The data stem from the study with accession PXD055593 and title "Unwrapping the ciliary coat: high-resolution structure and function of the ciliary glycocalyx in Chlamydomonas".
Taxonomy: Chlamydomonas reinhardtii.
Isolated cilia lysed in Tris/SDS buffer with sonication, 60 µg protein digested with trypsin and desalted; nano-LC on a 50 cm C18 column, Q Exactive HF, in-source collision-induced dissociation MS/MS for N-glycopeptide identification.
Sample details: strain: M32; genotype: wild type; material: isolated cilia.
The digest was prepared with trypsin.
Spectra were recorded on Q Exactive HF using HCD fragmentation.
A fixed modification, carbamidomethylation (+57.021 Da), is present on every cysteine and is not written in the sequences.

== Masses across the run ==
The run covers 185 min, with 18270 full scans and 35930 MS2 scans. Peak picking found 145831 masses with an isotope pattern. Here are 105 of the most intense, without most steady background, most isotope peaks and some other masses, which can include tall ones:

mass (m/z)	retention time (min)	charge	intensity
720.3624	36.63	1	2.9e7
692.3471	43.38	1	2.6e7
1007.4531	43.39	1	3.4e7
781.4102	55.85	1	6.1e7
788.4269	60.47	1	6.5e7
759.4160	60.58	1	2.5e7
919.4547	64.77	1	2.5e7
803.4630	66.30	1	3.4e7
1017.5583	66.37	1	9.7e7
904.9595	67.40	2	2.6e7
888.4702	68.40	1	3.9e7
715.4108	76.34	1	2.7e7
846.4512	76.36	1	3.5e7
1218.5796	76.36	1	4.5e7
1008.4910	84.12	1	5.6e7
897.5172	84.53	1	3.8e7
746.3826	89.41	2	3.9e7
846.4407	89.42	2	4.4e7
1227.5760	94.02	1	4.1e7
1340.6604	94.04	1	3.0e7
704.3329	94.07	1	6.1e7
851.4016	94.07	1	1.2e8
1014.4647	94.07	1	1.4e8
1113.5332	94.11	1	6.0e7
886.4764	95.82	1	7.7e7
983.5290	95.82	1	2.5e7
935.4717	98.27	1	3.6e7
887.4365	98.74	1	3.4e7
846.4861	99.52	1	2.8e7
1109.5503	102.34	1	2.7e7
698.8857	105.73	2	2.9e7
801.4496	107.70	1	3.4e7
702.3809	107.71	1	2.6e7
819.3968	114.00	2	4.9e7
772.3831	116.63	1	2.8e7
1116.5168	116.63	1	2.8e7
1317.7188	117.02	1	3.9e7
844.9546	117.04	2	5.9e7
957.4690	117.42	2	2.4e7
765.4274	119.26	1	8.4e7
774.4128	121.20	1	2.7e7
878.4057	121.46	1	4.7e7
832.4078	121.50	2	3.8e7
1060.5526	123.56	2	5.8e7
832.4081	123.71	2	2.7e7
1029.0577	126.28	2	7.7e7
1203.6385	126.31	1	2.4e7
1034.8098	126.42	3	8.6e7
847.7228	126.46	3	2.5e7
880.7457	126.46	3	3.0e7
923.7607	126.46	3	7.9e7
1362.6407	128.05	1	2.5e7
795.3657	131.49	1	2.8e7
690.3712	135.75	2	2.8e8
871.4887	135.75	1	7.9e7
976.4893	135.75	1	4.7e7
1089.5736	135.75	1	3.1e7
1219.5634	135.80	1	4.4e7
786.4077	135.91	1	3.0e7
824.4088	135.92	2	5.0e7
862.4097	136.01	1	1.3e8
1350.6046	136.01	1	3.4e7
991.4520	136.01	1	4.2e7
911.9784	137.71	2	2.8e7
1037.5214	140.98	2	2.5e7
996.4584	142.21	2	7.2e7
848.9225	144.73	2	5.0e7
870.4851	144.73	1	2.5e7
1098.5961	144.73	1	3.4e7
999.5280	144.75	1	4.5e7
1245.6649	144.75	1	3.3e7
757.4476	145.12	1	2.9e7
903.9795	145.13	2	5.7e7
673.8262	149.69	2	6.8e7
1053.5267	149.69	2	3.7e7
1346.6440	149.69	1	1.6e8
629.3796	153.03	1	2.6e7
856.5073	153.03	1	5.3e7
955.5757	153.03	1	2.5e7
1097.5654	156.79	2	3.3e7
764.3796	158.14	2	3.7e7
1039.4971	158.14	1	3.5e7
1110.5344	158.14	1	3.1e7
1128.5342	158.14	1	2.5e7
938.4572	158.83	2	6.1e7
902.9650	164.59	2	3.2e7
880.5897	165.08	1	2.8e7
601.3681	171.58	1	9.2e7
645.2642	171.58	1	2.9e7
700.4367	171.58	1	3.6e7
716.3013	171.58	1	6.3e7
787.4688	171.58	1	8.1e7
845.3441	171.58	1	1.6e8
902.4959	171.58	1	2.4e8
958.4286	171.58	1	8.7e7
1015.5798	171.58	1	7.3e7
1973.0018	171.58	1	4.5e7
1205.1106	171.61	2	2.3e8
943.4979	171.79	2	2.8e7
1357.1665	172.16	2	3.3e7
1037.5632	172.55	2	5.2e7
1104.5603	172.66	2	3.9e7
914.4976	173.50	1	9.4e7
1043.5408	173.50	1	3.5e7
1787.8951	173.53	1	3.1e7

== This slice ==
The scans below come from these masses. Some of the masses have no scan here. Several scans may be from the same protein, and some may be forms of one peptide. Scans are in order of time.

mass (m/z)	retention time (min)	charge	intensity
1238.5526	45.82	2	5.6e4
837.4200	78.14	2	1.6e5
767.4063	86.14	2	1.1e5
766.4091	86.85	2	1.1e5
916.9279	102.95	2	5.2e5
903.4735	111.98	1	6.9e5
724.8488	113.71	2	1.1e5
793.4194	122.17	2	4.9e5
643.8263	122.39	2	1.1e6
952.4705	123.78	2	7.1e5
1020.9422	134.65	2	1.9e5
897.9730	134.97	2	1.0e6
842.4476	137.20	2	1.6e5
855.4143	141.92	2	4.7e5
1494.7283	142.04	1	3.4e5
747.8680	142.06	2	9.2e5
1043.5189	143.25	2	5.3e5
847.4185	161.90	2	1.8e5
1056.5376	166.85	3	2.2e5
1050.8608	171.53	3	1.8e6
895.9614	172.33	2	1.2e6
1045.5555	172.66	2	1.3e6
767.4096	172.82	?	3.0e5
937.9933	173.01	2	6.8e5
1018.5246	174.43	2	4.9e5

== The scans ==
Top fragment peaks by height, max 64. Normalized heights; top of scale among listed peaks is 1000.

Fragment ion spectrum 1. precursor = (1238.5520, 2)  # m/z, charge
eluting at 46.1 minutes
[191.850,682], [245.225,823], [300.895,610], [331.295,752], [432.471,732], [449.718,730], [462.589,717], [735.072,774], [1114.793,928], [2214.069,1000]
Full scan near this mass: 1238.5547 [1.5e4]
Peak annotations: -
Call: unidentified

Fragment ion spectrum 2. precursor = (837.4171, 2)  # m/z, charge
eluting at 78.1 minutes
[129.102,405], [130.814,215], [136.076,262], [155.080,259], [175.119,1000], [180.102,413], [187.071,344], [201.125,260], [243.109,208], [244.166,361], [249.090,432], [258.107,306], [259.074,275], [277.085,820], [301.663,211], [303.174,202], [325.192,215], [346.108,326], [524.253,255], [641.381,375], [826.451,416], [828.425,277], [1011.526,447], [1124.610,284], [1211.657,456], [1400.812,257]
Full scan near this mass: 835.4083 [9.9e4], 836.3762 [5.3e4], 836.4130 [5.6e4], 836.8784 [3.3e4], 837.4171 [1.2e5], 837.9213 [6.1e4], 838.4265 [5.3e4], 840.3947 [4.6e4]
Peak annotations:
ion	m/z
y1 +R	175.119
y2 +Q	303.174
y6	641.381
y8 +GQ	826.451
y10 +GQ	1011.526
y11 +L	1124.610
y12 +S	1211.657
b2 +M[Oxidation]E	277.085
b2-H2O	259.074
b3-H2O	346.108
a2	249.090
precursor-H2O 2+	828.425
int(GP)	155.080
int(SL)	201.125
int(GQG)	243.109
Call: M[Oxidation]ESVSLGQGQGPIAQR (almost certain, 99%)

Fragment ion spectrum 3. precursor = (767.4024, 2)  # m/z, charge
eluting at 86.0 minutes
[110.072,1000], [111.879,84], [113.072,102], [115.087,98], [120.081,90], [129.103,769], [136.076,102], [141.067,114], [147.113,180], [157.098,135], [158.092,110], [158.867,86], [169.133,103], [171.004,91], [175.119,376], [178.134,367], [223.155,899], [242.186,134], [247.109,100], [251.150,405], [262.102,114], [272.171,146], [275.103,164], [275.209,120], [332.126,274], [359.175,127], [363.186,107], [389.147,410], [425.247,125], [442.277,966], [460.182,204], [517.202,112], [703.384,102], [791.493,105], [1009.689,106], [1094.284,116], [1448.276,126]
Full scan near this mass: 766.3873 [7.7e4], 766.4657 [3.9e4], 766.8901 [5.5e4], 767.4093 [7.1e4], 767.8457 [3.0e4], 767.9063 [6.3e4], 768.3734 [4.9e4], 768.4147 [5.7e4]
Peak annotations:
ion	m/z
y1 +K	147.113
y2 +K	275.209
b2 +[Gln->pyro-Glu]-QY	275.103
b3 +G	332.126
b4 +G	389.147
b5 +A	460.182
b6 +G	517.202
y1-H2O	129.103
a2	247.109
Y immonium	136.076
Call: [Gln->pyro-Glu]-QYGGAGVQTVSDLKK (almost certain, 99%)

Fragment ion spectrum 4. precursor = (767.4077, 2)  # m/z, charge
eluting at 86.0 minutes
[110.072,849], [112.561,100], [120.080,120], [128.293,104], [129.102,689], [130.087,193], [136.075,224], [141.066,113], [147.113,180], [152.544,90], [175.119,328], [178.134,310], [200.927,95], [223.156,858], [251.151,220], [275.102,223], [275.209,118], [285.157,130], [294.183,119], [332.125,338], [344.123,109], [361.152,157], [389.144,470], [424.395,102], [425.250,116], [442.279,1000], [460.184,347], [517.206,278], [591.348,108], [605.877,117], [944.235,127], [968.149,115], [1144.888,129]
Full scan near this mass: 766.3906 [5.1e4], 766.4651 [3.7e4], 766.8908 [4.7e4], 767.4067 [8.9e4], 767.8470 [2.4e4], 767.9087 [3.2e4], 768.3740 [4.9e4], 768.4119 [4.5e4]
The same precursor as scan 3 and at about the same time. Shared peaks include scan 3's b2, b3, b4, b5, b6, y1 and y2.
Peak annotations:
ion	m/z
y1 +K	147.113
y2 +K	275.209
b2 +[Gln->pyro-Glu]-QY	275.102
b3 +G	332.125
b4 +G	389.144
b5 +A	460.184
b6 +G	517.206
y1-H2O	129.102
y1-NH3	130.087
a4	361.152
int(GVQ)	285.157
Y immonium	136.075
Call: [Gln->pyro-Glu]-QYGGAGVQTVSDLKK (almost certain, 99%)

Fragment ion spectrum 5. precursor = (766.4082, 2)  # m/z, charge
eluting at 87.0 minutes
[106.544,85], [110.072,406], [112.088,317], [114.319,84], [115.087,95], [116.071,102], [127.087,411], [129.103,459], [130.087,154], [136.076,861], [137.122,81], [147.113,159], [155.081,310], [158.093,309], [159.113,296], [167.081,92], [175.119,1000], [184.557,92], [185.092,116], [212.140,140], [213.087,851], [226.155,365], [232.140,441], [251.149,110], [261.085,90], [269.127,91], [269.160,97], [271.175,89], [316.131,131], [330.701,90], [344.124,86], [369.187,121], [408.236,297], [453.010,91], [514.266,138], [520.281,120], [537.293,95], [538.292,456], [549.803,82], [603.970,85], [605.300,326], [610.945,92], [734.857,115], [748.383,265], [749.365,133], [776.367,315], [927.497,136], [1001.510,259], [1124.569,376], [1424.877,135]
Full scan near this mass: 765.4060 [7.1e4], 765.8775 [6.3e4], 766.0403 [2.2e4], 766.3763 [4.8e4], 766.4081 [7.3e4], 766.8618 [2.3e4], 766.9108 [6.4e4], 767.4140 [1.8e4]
Peak annotations:
ion	m/z
y1 +R	175.119
y5	605.300
y9 2+	514.266
y10 +P	1124.569
b2 +GP	155.081
b4 +PR	408.236
b9	927.497
y1-NH3	158.093
a2	127.087
R-NH3 immonium	112.088
Call: GPPRPPPLDSQTNR (highly likely, 85%)

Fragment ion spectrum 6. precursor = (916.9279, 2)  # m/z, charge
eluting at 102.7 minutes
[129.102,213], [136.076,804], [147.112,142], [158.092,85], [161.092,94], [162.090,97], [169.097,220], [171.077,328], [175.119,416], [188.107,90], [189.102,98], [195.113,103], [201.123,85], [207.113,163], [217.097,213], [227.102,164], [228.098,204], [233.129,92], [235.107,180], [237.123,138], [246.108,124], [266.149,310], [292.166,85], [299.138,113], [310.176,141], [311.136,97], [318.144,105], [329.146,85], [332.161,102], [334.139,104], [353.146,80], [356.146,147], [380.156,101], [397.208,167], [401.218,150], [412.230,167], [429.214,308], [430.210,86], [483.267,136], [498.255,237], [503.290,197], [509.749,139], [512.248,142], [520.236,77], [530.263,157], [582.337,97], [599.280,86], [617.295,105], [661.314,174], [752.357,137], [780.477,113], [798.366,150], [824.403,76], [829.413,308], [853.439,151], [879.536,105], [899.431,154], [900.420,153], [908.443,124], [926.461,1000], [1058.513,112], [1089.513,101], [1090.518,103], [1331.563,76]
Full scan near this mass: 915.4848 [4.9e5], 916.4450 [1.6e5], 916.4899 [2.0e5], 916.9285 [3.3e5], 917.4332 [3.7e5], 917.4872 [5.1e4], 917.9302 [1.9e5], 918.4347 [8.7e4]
Peak annotations:
ion	m/z
y1 +K	147.112
y2 +Y	310.176
y3 +S	397.208
y4 +T	498.255
y5 +Y	661.314
y7 +PA	829.413
y8 +P	926.461
y9 +Y	1089.513
b2 +FS	235.107
y1-H2O	129.102
y2-H2O	292.166
y8-H2O	908.443
b2-H2O	217.097
b3-H2O	318.144
a2	207.113
int(TSG-H2O)	228.098
int(TSG)	246.108
int(PPA)	266.149
int(PAY)	332.161
int(YPPA)	429.214
int(PAYTS)	520.236
int(PPAYT)	530.263
int(PPAYTS)	617.295
Y immonium	136.076
y9 isotope	1090.518
Call: FSTSGTYYPPAYTSYK (almost certain, 99%)

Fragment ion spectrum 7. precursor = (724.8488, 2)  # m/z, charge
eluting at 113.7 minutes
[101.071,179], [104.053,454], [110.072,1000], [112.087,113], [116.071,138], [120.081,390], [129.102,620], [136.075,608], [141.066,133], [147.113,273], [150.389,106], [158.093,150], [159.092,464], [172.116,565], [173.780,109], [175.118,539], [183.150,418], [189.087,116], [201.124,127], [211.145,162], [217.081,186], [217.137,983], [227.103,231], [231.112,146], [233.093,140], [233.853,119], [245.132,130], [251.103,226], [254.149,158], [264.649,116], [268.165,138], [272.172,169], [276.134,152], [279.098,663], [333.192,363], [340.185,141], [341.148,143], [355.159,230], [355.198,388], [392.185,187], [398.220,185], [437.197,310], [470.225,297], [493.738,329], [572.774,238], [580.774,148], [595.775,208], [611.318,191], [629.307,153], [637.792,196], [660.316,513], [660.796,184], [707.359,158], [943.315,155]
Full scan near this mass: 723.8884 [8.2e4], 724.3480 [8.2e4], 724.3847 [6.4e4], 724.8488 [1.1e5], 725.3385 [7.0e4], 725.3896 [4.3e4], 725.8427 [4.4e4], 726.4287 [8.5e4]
Peak annotations: -
Call: unknown

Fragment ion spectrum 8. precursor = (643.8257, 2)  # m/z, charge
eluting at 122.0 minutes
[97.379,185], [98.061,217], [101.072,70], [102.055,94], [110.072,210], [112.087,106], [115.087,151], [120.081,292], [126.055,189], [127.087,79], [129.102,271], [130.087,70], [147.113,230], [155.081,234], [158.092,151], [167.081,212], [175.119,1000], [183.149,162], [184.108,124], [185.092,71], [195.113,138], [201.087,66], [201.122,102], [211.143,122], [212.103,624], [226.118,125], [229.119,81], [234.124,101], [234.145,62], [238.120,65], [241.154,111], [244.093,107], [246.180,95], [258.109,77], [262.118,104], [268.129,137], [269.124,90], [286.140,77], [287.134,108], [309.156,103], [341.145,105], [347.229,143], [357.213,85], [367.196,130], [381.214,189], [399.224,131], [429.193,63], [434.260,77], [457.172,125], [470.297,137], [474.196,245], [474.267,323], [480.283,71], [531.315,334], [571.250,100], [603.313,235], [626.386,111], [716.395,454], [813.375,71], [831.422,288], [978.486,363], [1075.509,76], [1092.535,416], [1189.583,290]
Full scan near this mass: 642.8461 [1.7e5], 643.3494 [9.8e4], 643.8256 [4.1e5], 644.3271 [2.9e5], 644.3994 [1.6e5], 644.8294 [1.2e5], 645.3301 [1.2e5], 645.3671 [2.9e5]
Peak annotations:
ion	m/z
y1 +R	175.119
y4 +AVE	474.267
y5 +E	603.313
y6 +I	716.395
y7 +D	831.422
y8 +F	978.486
y9 +N	1092.535
y10 +P	1189.583
b2 +PP	195.113
b3 +N	309.156
b5 +FD	571.250
b7 +IE	813.375
y1-NH3	158.092
y2-NH3	287.134
y9-NH3	1075.509
int(PNFD)	474.196
E immonium	102.055
R-NH3 immonium	112.087
F immonium	120.081
Call: PPNFDIEAVER (almost certain, 99%)

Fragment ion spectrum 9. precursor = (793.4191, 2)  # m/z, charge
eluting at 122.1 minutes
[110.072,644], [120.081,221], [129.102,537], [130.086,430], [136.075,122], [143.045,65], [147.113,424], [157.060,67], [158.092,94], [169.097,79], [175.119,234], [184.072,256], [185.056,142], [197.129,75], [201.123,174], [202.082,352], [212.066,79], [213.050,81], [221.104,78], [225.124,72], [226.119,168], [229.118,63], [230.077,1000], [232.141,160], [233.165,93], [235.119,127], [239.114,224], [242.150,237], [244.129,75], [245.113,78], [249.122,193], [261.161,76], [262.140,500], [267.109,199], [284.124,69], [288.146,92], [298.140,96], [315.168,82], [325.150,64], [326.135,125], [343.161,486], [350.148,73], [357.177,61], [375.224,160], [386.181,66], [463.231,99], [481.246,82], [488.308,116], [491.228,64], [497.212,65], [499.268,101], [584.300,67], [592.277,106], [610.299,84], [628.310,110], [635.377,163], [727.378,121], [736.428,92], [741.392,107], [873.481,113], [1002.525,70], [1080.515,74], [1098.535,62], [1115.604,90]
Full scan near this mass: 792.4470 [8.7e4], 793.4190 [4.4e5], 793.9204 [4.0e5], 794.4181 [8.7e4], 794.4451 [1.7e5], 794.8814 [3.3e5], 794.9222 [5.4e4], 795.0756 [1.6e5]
Peak annotations:
ion	m/z
y1 +K	147.113
y2 +D	262.140
y3 +L	375.224
y4 +L	488.308
y5 +F	635.377
y6 +T	736.428
y7 +H	873.481
y8 +E	1002.525
y9 +L	1115.604
b2 +ND	230.077
b3 +L	343.161
b5 +QL	584.300
y1-H2O	129.102
y1-NH3	130.086
y2-H2O	244.129
y2-NH3	245.113
b2-H2O	212.066
b2-NH3	213.050
b3-H2O	325.150
b3-NH3	326.135
b9-H2O	1080.515
a2	202.082
a3	315.168
int(DL-CO)	201.123
int(HT-H2O)	221.104
int(DL)	229.118
int(FL-CO)	233.165
int(HT)	239.114
int(LQ)	242.150
int(TF)	249.122
int(FL)	261.161
int(EH)	267.109
int(DLQ)	357.177
int(HTF)	386.181
int(HTFL)	499.268
H immonium	110.072
F immonium	120.081
Call: NDLQLEHTFLLDK (almost certain, 99%)

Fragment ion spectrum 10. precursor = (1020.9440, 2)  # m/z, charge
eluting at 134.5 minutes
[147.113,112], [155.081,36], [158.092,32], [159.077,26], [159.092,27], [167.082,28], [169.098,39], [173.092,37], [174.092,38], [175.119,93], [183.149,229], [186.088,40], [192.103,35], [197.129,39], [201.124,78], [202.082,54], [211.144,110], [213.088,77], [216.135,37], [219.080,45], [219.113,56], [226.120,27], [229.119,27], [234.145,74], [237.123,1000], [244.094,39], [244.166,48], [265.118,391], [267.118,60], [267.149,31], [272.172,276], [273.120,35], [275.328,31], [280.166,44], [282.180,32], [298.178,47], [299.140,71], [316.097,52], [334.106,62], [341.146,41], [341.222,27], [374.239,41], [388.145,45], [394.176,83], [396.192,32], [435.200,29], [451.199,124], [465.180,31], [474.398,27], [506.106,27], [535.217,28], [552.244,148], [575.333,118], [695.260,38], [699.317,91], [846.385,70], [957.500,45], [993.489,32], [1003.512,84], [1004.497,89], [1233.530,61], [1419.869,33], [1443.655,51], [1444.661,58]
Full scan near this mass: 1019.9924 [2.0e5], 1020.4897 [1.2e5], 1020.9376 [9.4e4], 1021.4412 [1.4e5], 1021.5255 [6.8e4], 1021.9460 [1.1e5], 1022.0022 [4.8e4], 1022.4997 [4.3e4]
Peak annotations:
ion	m/z
y1 +K	147.113
y2 +S	234.145
y3 +C	394.176
y4 +G	451.199
y5 +T	552.244
y6 +F	699.317
y7 +F	846.385
y11	1233.530
y13 +PI	1443.655
b2 +TY	265.118
b6	695.260
y2-H2O	216.135
y5-NH3	535.217
b4-H2O	465.180
a2	237.123
int(NA-CO)	158.092
int(TG)	159.077
int(PI-CO)	183.149
int(NA)	186.088
int(IS)	201.124
int(SN)	202.082
int(PI)	211.144
int(DP)	213.088
int(MS)	219.080
int(SNA)	273.120
int(PIS-H2O)	280.166
int(PIS)	298.178
int(MSD-H2O)	316.097
int(MSD)	334.106
int(SNAD)	388.145
int(FFT)	396.192
y13 isotope	1444.661
Call: TYMSDPISNADFFTGCSK (almost certain, 99%)

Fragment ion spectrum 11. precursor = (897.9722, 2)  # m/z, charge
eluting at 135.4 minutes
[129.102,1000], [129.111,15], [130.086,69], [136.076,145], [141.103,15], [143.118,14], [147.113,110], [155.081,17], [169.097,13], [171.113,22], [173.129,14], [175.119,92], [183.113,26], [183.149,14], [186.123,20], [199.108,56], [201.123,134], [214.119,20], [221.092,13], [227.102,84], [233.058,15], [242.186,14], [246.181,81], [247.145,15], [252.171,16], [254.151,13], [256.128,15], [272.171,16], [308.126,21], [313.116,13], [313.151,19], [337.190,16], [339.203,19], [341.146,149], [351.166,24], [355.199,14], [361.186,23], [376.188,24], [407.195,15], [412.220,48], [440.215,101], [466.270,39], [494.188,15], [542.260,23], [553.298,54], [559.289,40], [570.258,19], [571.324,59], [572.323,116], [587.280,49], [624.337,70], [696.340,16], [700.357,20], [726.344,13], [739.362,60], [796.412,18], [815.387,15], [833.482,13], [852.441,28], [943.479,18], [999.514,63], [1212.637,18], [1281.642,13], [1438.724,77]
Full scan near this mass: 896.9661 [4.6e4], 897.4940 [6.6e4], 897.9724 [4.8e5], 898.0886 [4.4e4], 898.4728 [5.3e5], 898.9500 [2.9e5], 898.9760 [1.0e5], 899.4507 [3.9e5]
Peak annotations:
ion	m/z
y1 +K	147.113
y2 +V	246.181
y4 +GY	466.270
y5 +S	553.298
y6 +A	624.337
y7 +D	739.362
y8 +I	852.441
y9 +F	999.514
y11 +NV	1212.637
y13 +PE	1438.724
b7	796.412
b8 +F	943.479
y1-H2O	129.102
y1-NH3	130.086
b3-H2O	339.203
a2	201.123
int(SGY)	308.126
int(KPE-H2O)	337.190
int(PEN)	341.146
int(KPE)	355.199
int(NVF)	361.186
int(FID)	376.188
int(SGYV)	407.195
int(PENV)	440.215
int(PENVF)	587.280
Y immonium	136.076
Call: DLKPENVFIDASGYVK (almost certain, 99%)

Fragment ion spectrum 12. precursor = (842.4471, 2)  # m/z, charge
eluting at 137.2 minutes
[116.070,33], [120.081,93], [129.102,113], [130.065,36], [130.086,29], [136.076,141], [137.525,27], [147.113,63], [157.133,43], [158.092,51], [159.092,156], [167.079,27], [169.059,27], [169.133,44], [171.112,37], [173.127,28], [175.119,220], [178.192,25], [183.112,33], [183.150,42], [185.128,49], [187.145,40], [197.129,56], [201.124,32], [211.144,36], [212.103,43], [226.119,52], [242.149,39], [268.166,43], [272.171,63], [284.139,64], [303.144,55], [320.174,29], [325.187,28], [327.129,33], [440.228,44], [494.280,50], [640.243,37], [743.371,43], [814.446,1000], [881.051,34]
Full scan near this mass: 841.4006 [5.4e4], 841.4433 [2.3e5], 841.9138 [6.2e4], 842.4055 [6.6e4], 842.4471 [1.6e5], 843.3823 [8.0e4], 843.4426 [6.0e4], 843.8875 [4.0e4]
Peak annotations: -
Call: unidentified

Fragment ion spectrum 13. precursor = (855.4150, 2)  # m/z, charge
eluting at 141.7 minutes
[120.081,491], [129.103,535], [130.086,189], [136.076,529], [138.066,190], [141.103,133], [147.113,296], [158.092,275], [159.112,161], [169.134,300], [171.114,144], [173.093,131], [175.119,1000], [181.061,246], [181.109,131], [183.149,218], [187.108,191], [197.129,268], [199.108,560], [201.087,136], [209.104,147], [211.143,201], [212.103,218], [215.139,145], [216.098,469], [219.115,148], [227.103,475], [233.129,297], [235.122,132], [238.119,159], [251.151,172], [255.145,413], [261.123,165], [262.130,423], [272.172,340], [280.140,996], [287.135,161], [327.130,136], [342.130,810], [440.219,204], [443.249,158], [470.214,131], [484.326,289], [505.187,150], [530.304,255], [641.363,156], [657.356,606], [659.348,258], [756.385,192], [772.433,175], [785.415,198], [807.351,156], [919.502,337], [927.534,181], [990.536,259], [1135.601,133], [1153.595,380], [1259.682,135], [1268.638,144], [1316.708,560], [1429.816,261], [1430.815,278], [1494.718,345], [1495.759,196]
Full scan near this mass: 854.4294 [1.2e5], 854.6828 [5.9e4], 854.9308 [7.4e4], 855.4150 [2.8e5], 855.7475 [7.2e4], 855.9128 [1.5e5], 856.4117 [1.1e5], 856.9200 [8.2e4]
Peak annotations:
ion	m/z
y1 +R	175.119
y5	530.304
y6 +E	659.348
y7 +I	772.433
y8 +F	919.502
y9 +A	990.536
y10 +Y	1153.595
y11 +D	1268.638
y13 +PE	1494.718
b2 +SQ	216.098
y1-NH3	158.092
y10-H2O	1135.601
int(PED)	342.130
F immonium	120.081
Y immonium	136.076
Call: SQPEDYAFIENALGR (almost certain, 99%)

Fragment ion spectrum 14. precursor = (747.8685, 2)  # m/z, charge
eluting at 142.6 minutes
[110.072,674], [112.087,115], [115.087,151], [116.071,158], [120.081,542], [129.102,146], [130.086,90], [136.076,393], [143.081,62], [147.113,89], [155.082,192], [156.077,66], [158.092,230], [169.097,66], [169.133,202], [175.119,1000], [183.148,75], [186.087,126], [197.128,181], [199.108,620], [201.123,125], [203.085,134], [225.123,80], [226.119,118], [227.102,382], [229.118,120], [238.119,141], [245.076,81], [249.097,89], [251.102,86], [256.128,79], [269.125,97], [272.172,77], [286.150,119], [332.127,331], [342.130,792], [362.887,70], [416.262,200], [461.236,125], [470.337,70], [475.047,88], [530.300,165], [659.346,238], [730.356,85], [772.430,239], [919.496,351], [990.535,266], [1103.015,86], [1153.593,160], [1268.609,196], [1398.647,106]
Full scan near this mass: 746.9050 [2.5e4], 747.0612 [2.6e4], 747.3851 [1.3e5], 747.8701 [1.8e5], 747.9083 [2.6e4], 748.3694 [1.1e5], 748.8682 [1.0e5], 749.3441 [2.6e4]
Relative to scan 13, the neutral mass is about 215.09 Da lighter. The peaks in common include that scan's y1, y5, y6, y7, y8, y9, y10 and y11.
Peak annotations:
ion	m/z
y1 +R	175.119
y4 +ALG	416.262
y5 +N	530.300
y6 +E	659.346
y7 +I	772.430
y8 +F	919.496
y9 +A	990.535
y10 +Y	1153.593
y11 +D	1268.609
b2 +PE	227.102
b3 +D	342.130
y1-NH3	158.092
a2	199.108
int(NA)	186.087
int(ED)	245.076
int(AFIE)	461.236
R-NH3 immonium	112.087
F immonium	120.081
Y immonium	136.076
Call: PEDYAFIENALGR (almost certain, 99%)

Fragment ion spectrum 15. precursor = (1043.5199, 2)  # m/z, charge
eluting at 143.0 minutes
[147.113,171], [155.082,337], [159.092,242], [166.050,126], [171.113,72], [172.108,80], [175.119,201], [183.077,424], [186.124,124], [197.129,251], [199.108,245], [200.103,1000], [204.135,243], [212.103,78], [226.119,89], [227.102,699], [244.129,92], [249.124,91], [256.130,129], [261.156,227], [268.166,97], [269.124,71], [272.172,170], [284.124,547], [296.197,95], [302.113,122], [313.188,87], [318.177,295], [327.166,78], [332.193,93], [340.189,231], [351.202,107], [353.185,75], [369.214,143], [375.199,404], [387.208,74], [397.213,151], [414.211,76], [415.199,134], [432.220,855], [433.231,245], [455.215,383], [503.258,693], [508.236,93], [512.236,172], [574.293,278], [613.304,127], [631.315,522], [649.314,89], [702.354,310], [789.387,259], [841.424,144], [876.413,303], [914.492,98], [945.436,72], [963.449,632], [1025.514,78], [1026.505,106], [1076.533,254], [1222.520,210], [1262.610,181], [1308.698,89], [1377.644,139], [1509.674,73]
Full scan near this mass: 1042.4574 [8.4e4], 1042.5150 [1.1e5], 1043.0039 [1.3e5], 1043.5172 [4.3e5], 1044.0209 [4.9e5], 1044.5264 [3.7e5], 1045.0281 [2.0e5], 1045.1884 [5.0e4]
Peak annotations:
ion	m/z
y1 +K	147.113
y2 +G	204.135
y3 +G	261.156
y4 +G	318.177
y5 +G	375.199
y6 +G	432.220
y7 +A	503.258
y8 +A	574.293
y9 +G	631.315
y10 +A	702.354
y11 +S	789.387
y12 +S	876.413
y13 +S	963.449
y14 +L	1076.533
y15 +W	1262.610
y16 +D	1377.644
b2 +AQ	200.103
b3 +L	313.188
y2-H2O	186.124
y3-NH3	244.129
y13-H2O	945.436
b2-NH3	183.077
b4-NH3	353.185
a2	172.108
int(GP)	155.082
int(LG)	171.113
int(PE-CO)	199.108
int(PE)	227.102
int(LGP)	268.166
int(GPE)	284.124
int(DW)	302.113
int(PEL)	340.189
int(LDW)	415.199
int(PELD)	455.215
W immonium	159.092
Call: AQLGPELDWLSSSAGAAGGGGGK (almost certain, 99%)

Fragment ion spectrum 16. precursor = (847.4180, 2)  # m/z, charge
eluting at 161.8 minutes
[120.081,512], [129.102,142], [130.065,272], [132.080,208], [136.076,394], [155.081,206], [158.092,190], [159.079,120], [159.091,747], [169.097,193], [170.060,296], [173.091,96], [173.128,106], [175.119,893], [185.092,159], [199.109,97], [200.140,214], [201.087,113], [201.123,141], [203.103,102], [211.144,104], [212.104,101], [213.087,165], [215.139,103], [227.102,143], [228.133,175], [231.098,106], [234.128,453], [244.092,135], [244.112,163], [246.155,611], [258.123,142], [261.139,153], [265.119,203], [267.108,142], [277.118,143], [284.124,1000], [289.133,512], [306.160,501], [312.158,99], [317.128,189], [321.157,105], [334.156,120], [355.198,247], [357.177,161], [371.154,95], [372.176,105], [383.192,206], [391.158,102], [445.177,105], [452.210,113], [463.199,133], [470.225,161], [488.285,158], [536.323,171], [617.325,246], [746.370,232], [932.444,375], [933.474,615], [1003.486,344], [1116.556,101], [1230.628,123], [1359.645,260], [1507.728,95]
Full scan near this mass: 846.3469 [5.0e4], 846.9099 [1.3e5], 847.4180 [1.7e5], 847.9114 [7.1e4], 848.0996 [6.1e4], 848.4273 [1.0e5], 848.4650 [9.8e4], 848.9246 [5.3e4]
Peak annotations:
ion	m/z
y1 +R	175.119
y2 +A	246.155
y4 +LE	488.285
y5 +E	617.325
y6 +E	746.370
y7 +W	932.444
y8 +A	1003.486
y9 +L	1116.556
y10 +N	1230.628
y11 +E	1359.645
b2 +WF	334.156
b3 +E	463.199
y1-NH3	158.092
a2	306.160
int(ENL)	357.177
int(EEL)	372.176
int(FEN)	391.158
F immonium	120.081
W immonium	159.091
Call: WFENLAWEELEAR via the M+1 peak (almost certain, 99%)

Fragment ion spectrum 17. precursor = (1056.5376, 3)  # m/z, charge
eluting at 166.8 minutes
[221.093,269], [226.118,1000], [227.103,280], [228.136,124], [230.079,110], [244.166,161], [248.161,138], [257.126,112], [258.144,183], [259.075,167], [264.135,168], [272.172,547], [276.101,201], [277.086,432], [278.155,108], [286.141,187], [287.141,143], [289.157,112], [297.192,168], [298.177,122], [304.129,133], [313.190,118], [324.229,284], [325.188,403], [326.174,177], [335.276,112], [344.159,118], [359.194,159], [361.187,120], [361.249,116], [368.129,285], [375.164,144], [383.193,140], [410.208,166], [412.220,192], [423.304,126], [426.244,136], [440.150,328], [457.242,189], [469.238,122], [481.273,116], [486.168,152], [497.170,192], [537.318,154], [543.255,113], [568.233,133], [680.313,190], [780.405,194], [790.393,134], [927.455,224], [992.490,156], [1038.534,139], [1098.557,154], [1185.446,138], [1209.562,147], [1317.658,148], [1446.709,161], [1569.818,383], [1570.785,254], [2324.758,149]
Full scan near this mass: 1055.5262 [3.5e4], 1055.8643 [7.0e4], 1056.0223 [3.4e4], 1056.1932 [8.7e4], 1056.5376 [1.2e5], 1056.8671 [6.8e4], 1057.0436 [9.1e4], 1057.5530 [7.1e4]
Peak annotations:
ion	m/z
y2 +TK	248.161
y3 +I	361.249
y7	790.393
y8 +H	927.455
y14	1569.818
b2 +GY	221.093
b3 +M[Oxidation]	368.129
b4 +E	497.170
b3-CH4SO	304.129
Call: GYM[Oxidation]EYINGLPLISQPEVFGLHENADITK via the M+3 peak (more likely than not, 70%); alternatively GYM[Oxidation]EYIN[Deamidated]GLPLISQPEVFGLHENADITK via the M+2 peak (less likely, 20%)

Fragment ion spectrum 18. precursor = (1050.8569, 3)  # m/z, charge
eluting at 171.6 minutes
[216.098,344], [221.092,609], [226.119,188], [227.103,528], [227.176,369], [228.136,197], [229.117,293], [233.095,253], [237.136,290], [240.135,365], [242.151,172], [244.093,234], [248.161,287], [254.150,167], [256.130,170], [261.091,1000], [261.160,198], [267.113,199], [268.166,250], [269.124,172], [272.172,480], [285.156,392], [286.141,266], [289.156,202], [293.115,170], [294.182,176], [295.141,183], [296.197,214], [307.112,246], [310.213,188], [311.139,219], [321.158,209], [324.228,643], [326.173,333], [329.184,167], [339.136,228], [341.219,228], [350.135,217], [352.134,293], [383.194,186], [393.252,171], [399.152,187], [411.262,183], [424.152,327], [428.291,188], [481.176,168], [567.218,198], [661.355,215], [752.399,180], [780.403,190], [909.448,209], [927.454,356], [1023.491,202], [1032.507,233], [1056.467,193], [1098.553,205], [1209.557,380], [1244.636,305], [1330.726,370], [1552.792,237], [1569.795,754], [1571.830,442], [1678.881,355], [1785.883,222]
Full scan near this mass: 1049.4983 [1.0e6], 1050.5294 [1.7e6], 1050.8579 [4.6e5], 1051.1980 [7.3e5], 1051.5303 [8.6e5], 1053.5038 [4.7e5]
Peak annotations:
ion	m/z
y2 +TK	248.161
y6	661.355
y8 +HE	927.454
y11 +FGL	1244.636
y14 +PEV	1569.795
b2 +GY	221.092
b3 +M	352.134
b4 +E	481.176
y8-H2O	909.448
int(GLP)	268.166
int(IN[Deamidated]G)	286.141
int(LPL)	324.228
int(PEV)	326.173
int(ISQ)	329.184
int(N[Deamidated]GLP)	383.194
int(PLIS)	411.262
int(YME)	424.152
Call: GYMEYIN[Deamidated]GLPLISQPEVFGLHENADITK via the M+1 peak (more likely than not, 70%); alternatively GYMEYINGLPLISQ[Deamidated]PEVFGLHENADITK via the M+1 peak (less likely, 15%)

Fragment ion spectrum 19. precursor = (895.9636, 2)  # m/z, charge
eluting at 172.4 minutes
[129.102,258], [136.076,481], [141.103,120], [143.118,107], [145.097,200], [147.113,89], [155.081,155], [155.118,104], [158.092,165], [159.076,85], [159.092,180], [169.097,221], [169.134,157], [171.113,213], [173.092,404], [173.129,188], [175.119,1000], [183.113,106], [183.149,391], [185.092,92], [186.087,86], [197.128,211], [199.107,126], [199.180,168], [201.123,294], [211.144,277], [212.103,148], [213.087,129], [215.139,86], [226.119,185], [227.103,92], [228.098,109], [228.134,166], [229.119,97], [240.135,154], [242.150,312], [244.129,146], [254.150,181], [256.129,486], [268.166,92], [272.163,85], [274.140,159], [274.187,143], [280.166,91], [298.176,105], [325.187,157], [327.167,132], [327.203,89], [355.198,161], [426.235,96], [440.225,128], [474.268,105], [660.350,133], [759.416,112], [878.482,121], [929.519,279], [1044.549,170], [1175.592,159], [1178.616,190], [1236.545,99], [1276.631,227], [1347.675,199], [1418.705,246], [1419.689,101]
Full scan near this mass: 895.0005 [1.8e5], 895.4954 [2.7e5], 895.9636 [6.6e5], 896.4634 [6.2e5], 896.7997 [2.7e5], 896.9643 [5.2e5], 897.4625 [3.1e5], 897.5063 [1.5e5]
Peak annotations:
ion	m/z
y1 +R	175.119
y4 +ALD	474.268
y5 +W	660.350
y6 +V	759.416
y8 +AV	929.519
y9 +D	1044.549
y10 +M	1175.592
y11 +T	1276.631
y12 +A	1347.675
y13 +A	1418.705
b2 +TA	173.092
b3 +T	274.140
y1-NH3	158.092
b2-H2O	155.081
b3-H2O	256.129
b4-H2O	355.198
b5-H2O	426.235
a2	145.097
int(AAT-H2O)	226.119
int(VAA)	242.150
int(AAT)	244.129
int(ATV-H2O)	254.150
int(ATV)	272.163
W immonium	159.092
Call: TATVAATMDAVVWALDR (almost certain, 99%)

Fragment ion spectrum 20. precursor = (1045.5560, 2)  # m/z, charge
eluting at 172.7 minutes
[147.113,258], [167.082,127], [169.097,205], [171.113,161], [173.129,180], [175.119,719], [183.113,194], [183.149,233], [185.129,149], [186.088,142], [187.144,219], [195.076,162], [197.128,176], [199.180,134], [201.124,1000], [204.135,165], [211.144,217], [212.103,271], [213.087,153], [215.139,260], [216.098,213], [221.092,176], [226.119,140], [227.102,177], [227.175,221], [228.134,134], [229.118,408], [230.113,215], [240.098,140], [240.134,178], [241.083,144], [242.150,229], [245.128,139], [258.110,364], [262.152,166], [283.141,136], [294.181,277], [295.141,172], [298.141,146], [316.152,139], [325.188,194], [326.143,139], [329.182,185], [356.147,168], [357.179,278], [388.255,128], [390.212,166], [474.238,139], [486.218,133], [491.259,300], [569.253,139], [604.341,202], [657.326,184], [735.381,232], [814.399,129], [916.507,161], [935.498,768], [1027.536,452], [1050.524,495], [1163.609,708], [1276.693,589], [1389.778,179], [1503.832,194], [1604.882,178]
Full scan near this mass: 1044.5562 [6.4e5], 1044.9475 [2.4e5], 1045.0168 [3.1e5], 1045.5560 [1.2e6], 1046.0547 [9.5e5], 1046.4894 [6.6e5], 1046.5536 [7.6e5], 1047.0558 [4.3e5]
Peak annotations:
ion	m/z
y1 +R	175.119
y2 +S	262.152
y3 +Q	390.212
y4 +T	491.259
y5 +L	604.341
y6 +M	735.381
y8 +SL	935.498
y9 +D	1050.524
y10 +L	1163.609
y11 +L	1276.693
y12 +L	1389.778
y13 +N	1503.832
y14 +T	1604.882
b2 +DL	229.118
b3 +Q	357.179
b4 +E	486.218
b7 +TNL	814.399
y2-NH3	245.128
b5-H2O	569.253
a2	201.124
a3	329.182
int(LT-CO)	187.144
int(LT-H2O)	197.128
int(LL-CO)	199.180
int(TQ-H2O)	212.103
int(LT)	215.139
int(TN)	216.098
int(LL)	227.175
int(NL)	228.134
int(TQ)	230.113
int(QE-H2O)	240.098
int(LQ)	242.150
int(QE)	258.110
int(LDS-H2O)	298.141
int(LDS)	316.152
int(MLTQ)	474.238
Call: DLQETNLLLDSLMLTQSR (almost certain, 99%)

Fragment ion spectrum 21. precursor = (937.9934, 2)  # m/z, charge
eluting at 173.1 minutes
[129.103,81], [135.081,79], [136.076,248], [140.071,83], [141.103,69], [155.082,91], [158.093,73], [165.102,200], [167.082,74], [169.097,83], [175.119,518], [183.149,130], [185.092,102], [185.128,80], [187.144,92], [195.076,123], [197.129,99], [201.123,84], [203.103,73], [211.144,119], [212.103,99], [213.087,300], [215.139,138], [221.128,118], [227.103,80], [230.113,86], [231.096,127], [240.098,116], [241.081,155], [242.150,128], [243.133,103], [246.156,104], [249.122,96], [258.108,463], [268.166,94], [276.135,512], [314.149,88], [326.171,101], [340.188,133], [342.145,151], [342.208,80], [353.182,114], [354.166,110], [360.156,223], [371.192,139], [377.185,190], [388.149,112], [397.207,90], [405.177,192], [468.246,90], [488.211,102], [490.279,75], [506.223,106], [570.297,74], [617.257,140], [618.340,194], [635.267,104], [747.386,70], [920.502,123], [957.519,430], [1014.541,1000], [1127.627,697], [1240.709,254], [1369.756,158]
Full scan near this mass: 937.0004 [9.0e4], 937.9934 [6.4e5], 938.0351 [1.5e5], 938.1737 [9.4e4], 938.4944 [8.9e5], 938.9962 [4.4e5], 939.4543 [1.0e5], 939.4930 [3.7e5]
Peak annotations:
ion	m/z
y1 +R	175.119
y2 +A	246.156
y4 +LM	490.279
y5 +Q	618.340
y6 +E	747.386
y8 +PL	957.519
y9 +G	1014.541
y10 +L	1127.627
y11 +I	1240.709
y12 +E	1369.756
b2 +ET	231.096
b4 +FQ	506.223
b5 +E	635.267
y1-NH3	158.093
b2-H2O	213.087
b3-H2O	360.156
b4-H2O	488.211
b5-H2O	617.257
a2	203.103
int(GP)	155.082
int(PL-CO)	183.149
int(PL)	211.144
int(EI-CO)	215.139
int(TF-CO)	221.128
int(QE-CO)	230.113
int(QE-H2O)	240.098
int(QL)	242.150
int(EI)	243.133
int(TF)	249.122
int(QE)	258.108
int(LGP)	268.166
int(FQ)	276.135
int(PLE)	340.188
int(QEI-H2O)	353.182
int(QEI)	371.192
int(TFQ)	377.185
int(GPLE)	397.207
int(FQE)	405.177
int(PLEQ)	468.246
Call: ETFQEILGPLEQLMAR (almost certain, 99%)

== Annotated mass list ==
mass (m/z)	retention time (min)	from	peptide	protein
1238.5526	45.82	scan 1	unknown	-
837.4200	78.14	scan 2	M[Oxidation]ESVSLGQGQGPIAQR	Dynein axonemal heavy chain 7 (A0A2K3E486)
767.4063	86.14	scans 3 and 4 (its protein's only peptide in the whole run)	[Gln->pyro-Glu]-QYGGAGVQTVSDLKK	TIR domain-containing protein (A0A2K3E2G5) (rests on one peptide)
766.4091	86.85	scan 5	GPPRPPPLDSQTNR	Spermatogenesis-associated protein 17 (A0A2K3D8V0)
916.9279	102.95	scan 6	FSTSGTYYPPAYTSYK	Dynein axonemal heavy chain 7 (A0A2K3E486)
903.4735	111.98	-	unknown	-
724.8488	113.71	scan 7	unknown	-
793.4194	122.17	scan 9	NDLQLEHTFLLDK	Fibronectin type-III domain-containing protein (A0A2K3DI75)
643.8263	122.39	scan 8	PPNFDIEAVER	Dynein axonemal heavy chain 7 (A0A2K3E486)
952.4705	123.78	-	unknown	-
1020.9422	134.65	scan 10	TYMSDPISNADFFTGCSK	Dynein axonemal heavy chain 7 (A0A2K3E486)
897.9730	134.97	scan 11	DLKPENVFIDASGYVK	CL-PK2
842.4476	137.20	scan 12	unknown	-
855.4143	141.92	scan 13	SQPEDYAFIENALGR	CL-PK2
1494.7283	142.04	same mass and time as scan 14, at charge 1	PEDYAFIENALGR	CL-PK2
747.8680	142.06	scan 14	PEDYAFIENALGR	CL-PK2
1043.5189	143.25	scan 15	AQLGPELDWLSSSAGAAGGGGGK	Spermatogenesis-associated protein 17 (A0A2K3D8V0)
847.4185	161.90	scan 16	WFENLAWEELEAR via the M+1 peak	CL-PK2
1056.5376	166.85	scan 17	GYM[Oxidation]EYINGLPLISQPEVFGLHENADITK via the M+3 peak (uncertain)	Dynein axonemal heavy chain 7 (A0A2K3E486)
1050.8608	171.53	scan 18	GYMEYIN[Deamidated]GLPLISQPEVFGLHENADITK via the M+1 peak (uncertain)	Dynein axonemal heavy chain 7 (A0A2K3E486)
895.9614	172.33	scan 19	TATVAATMDAVVWALDR	CL-PK2
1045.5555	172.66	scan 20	DLQETNLLLDSLMLTQSR	Dynein axonemal heavy chain 7 (A0A2K3E486)
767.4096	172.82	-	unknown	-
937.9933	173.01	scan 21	ETFQEILGPLEQLMAR	CL-PK2
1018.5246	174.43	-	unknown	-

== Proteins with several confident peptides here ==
- Scans 2, 6, 8, 10, 17, 18 and 20: 6 peptides of Dynein axonemal heavy chain 7 (CHLRE_02g141606v5, A0A2K3E486). These scans cover residues 3585-3600, 3682-3699, 3802-3863 and 3888-3898 of its 4152 residues.
- Scans 5 and 15: 2 peptides of Spermatogenesis-associated protein 17 (CHLRE_11g482300v5, A0A2K3D8V0). These scans cover residues 208-230 and 363-376 of its 427 residues.
- Scans 11, 13, 14, 16, 19 and 21: 6 peptides of cGMP-dependent protein kinase (CL-PK2, Q9FXQ0). These scans cover residues 40-54, 139-155, 278-293, 520-535 and 657-669 of its 718 residues.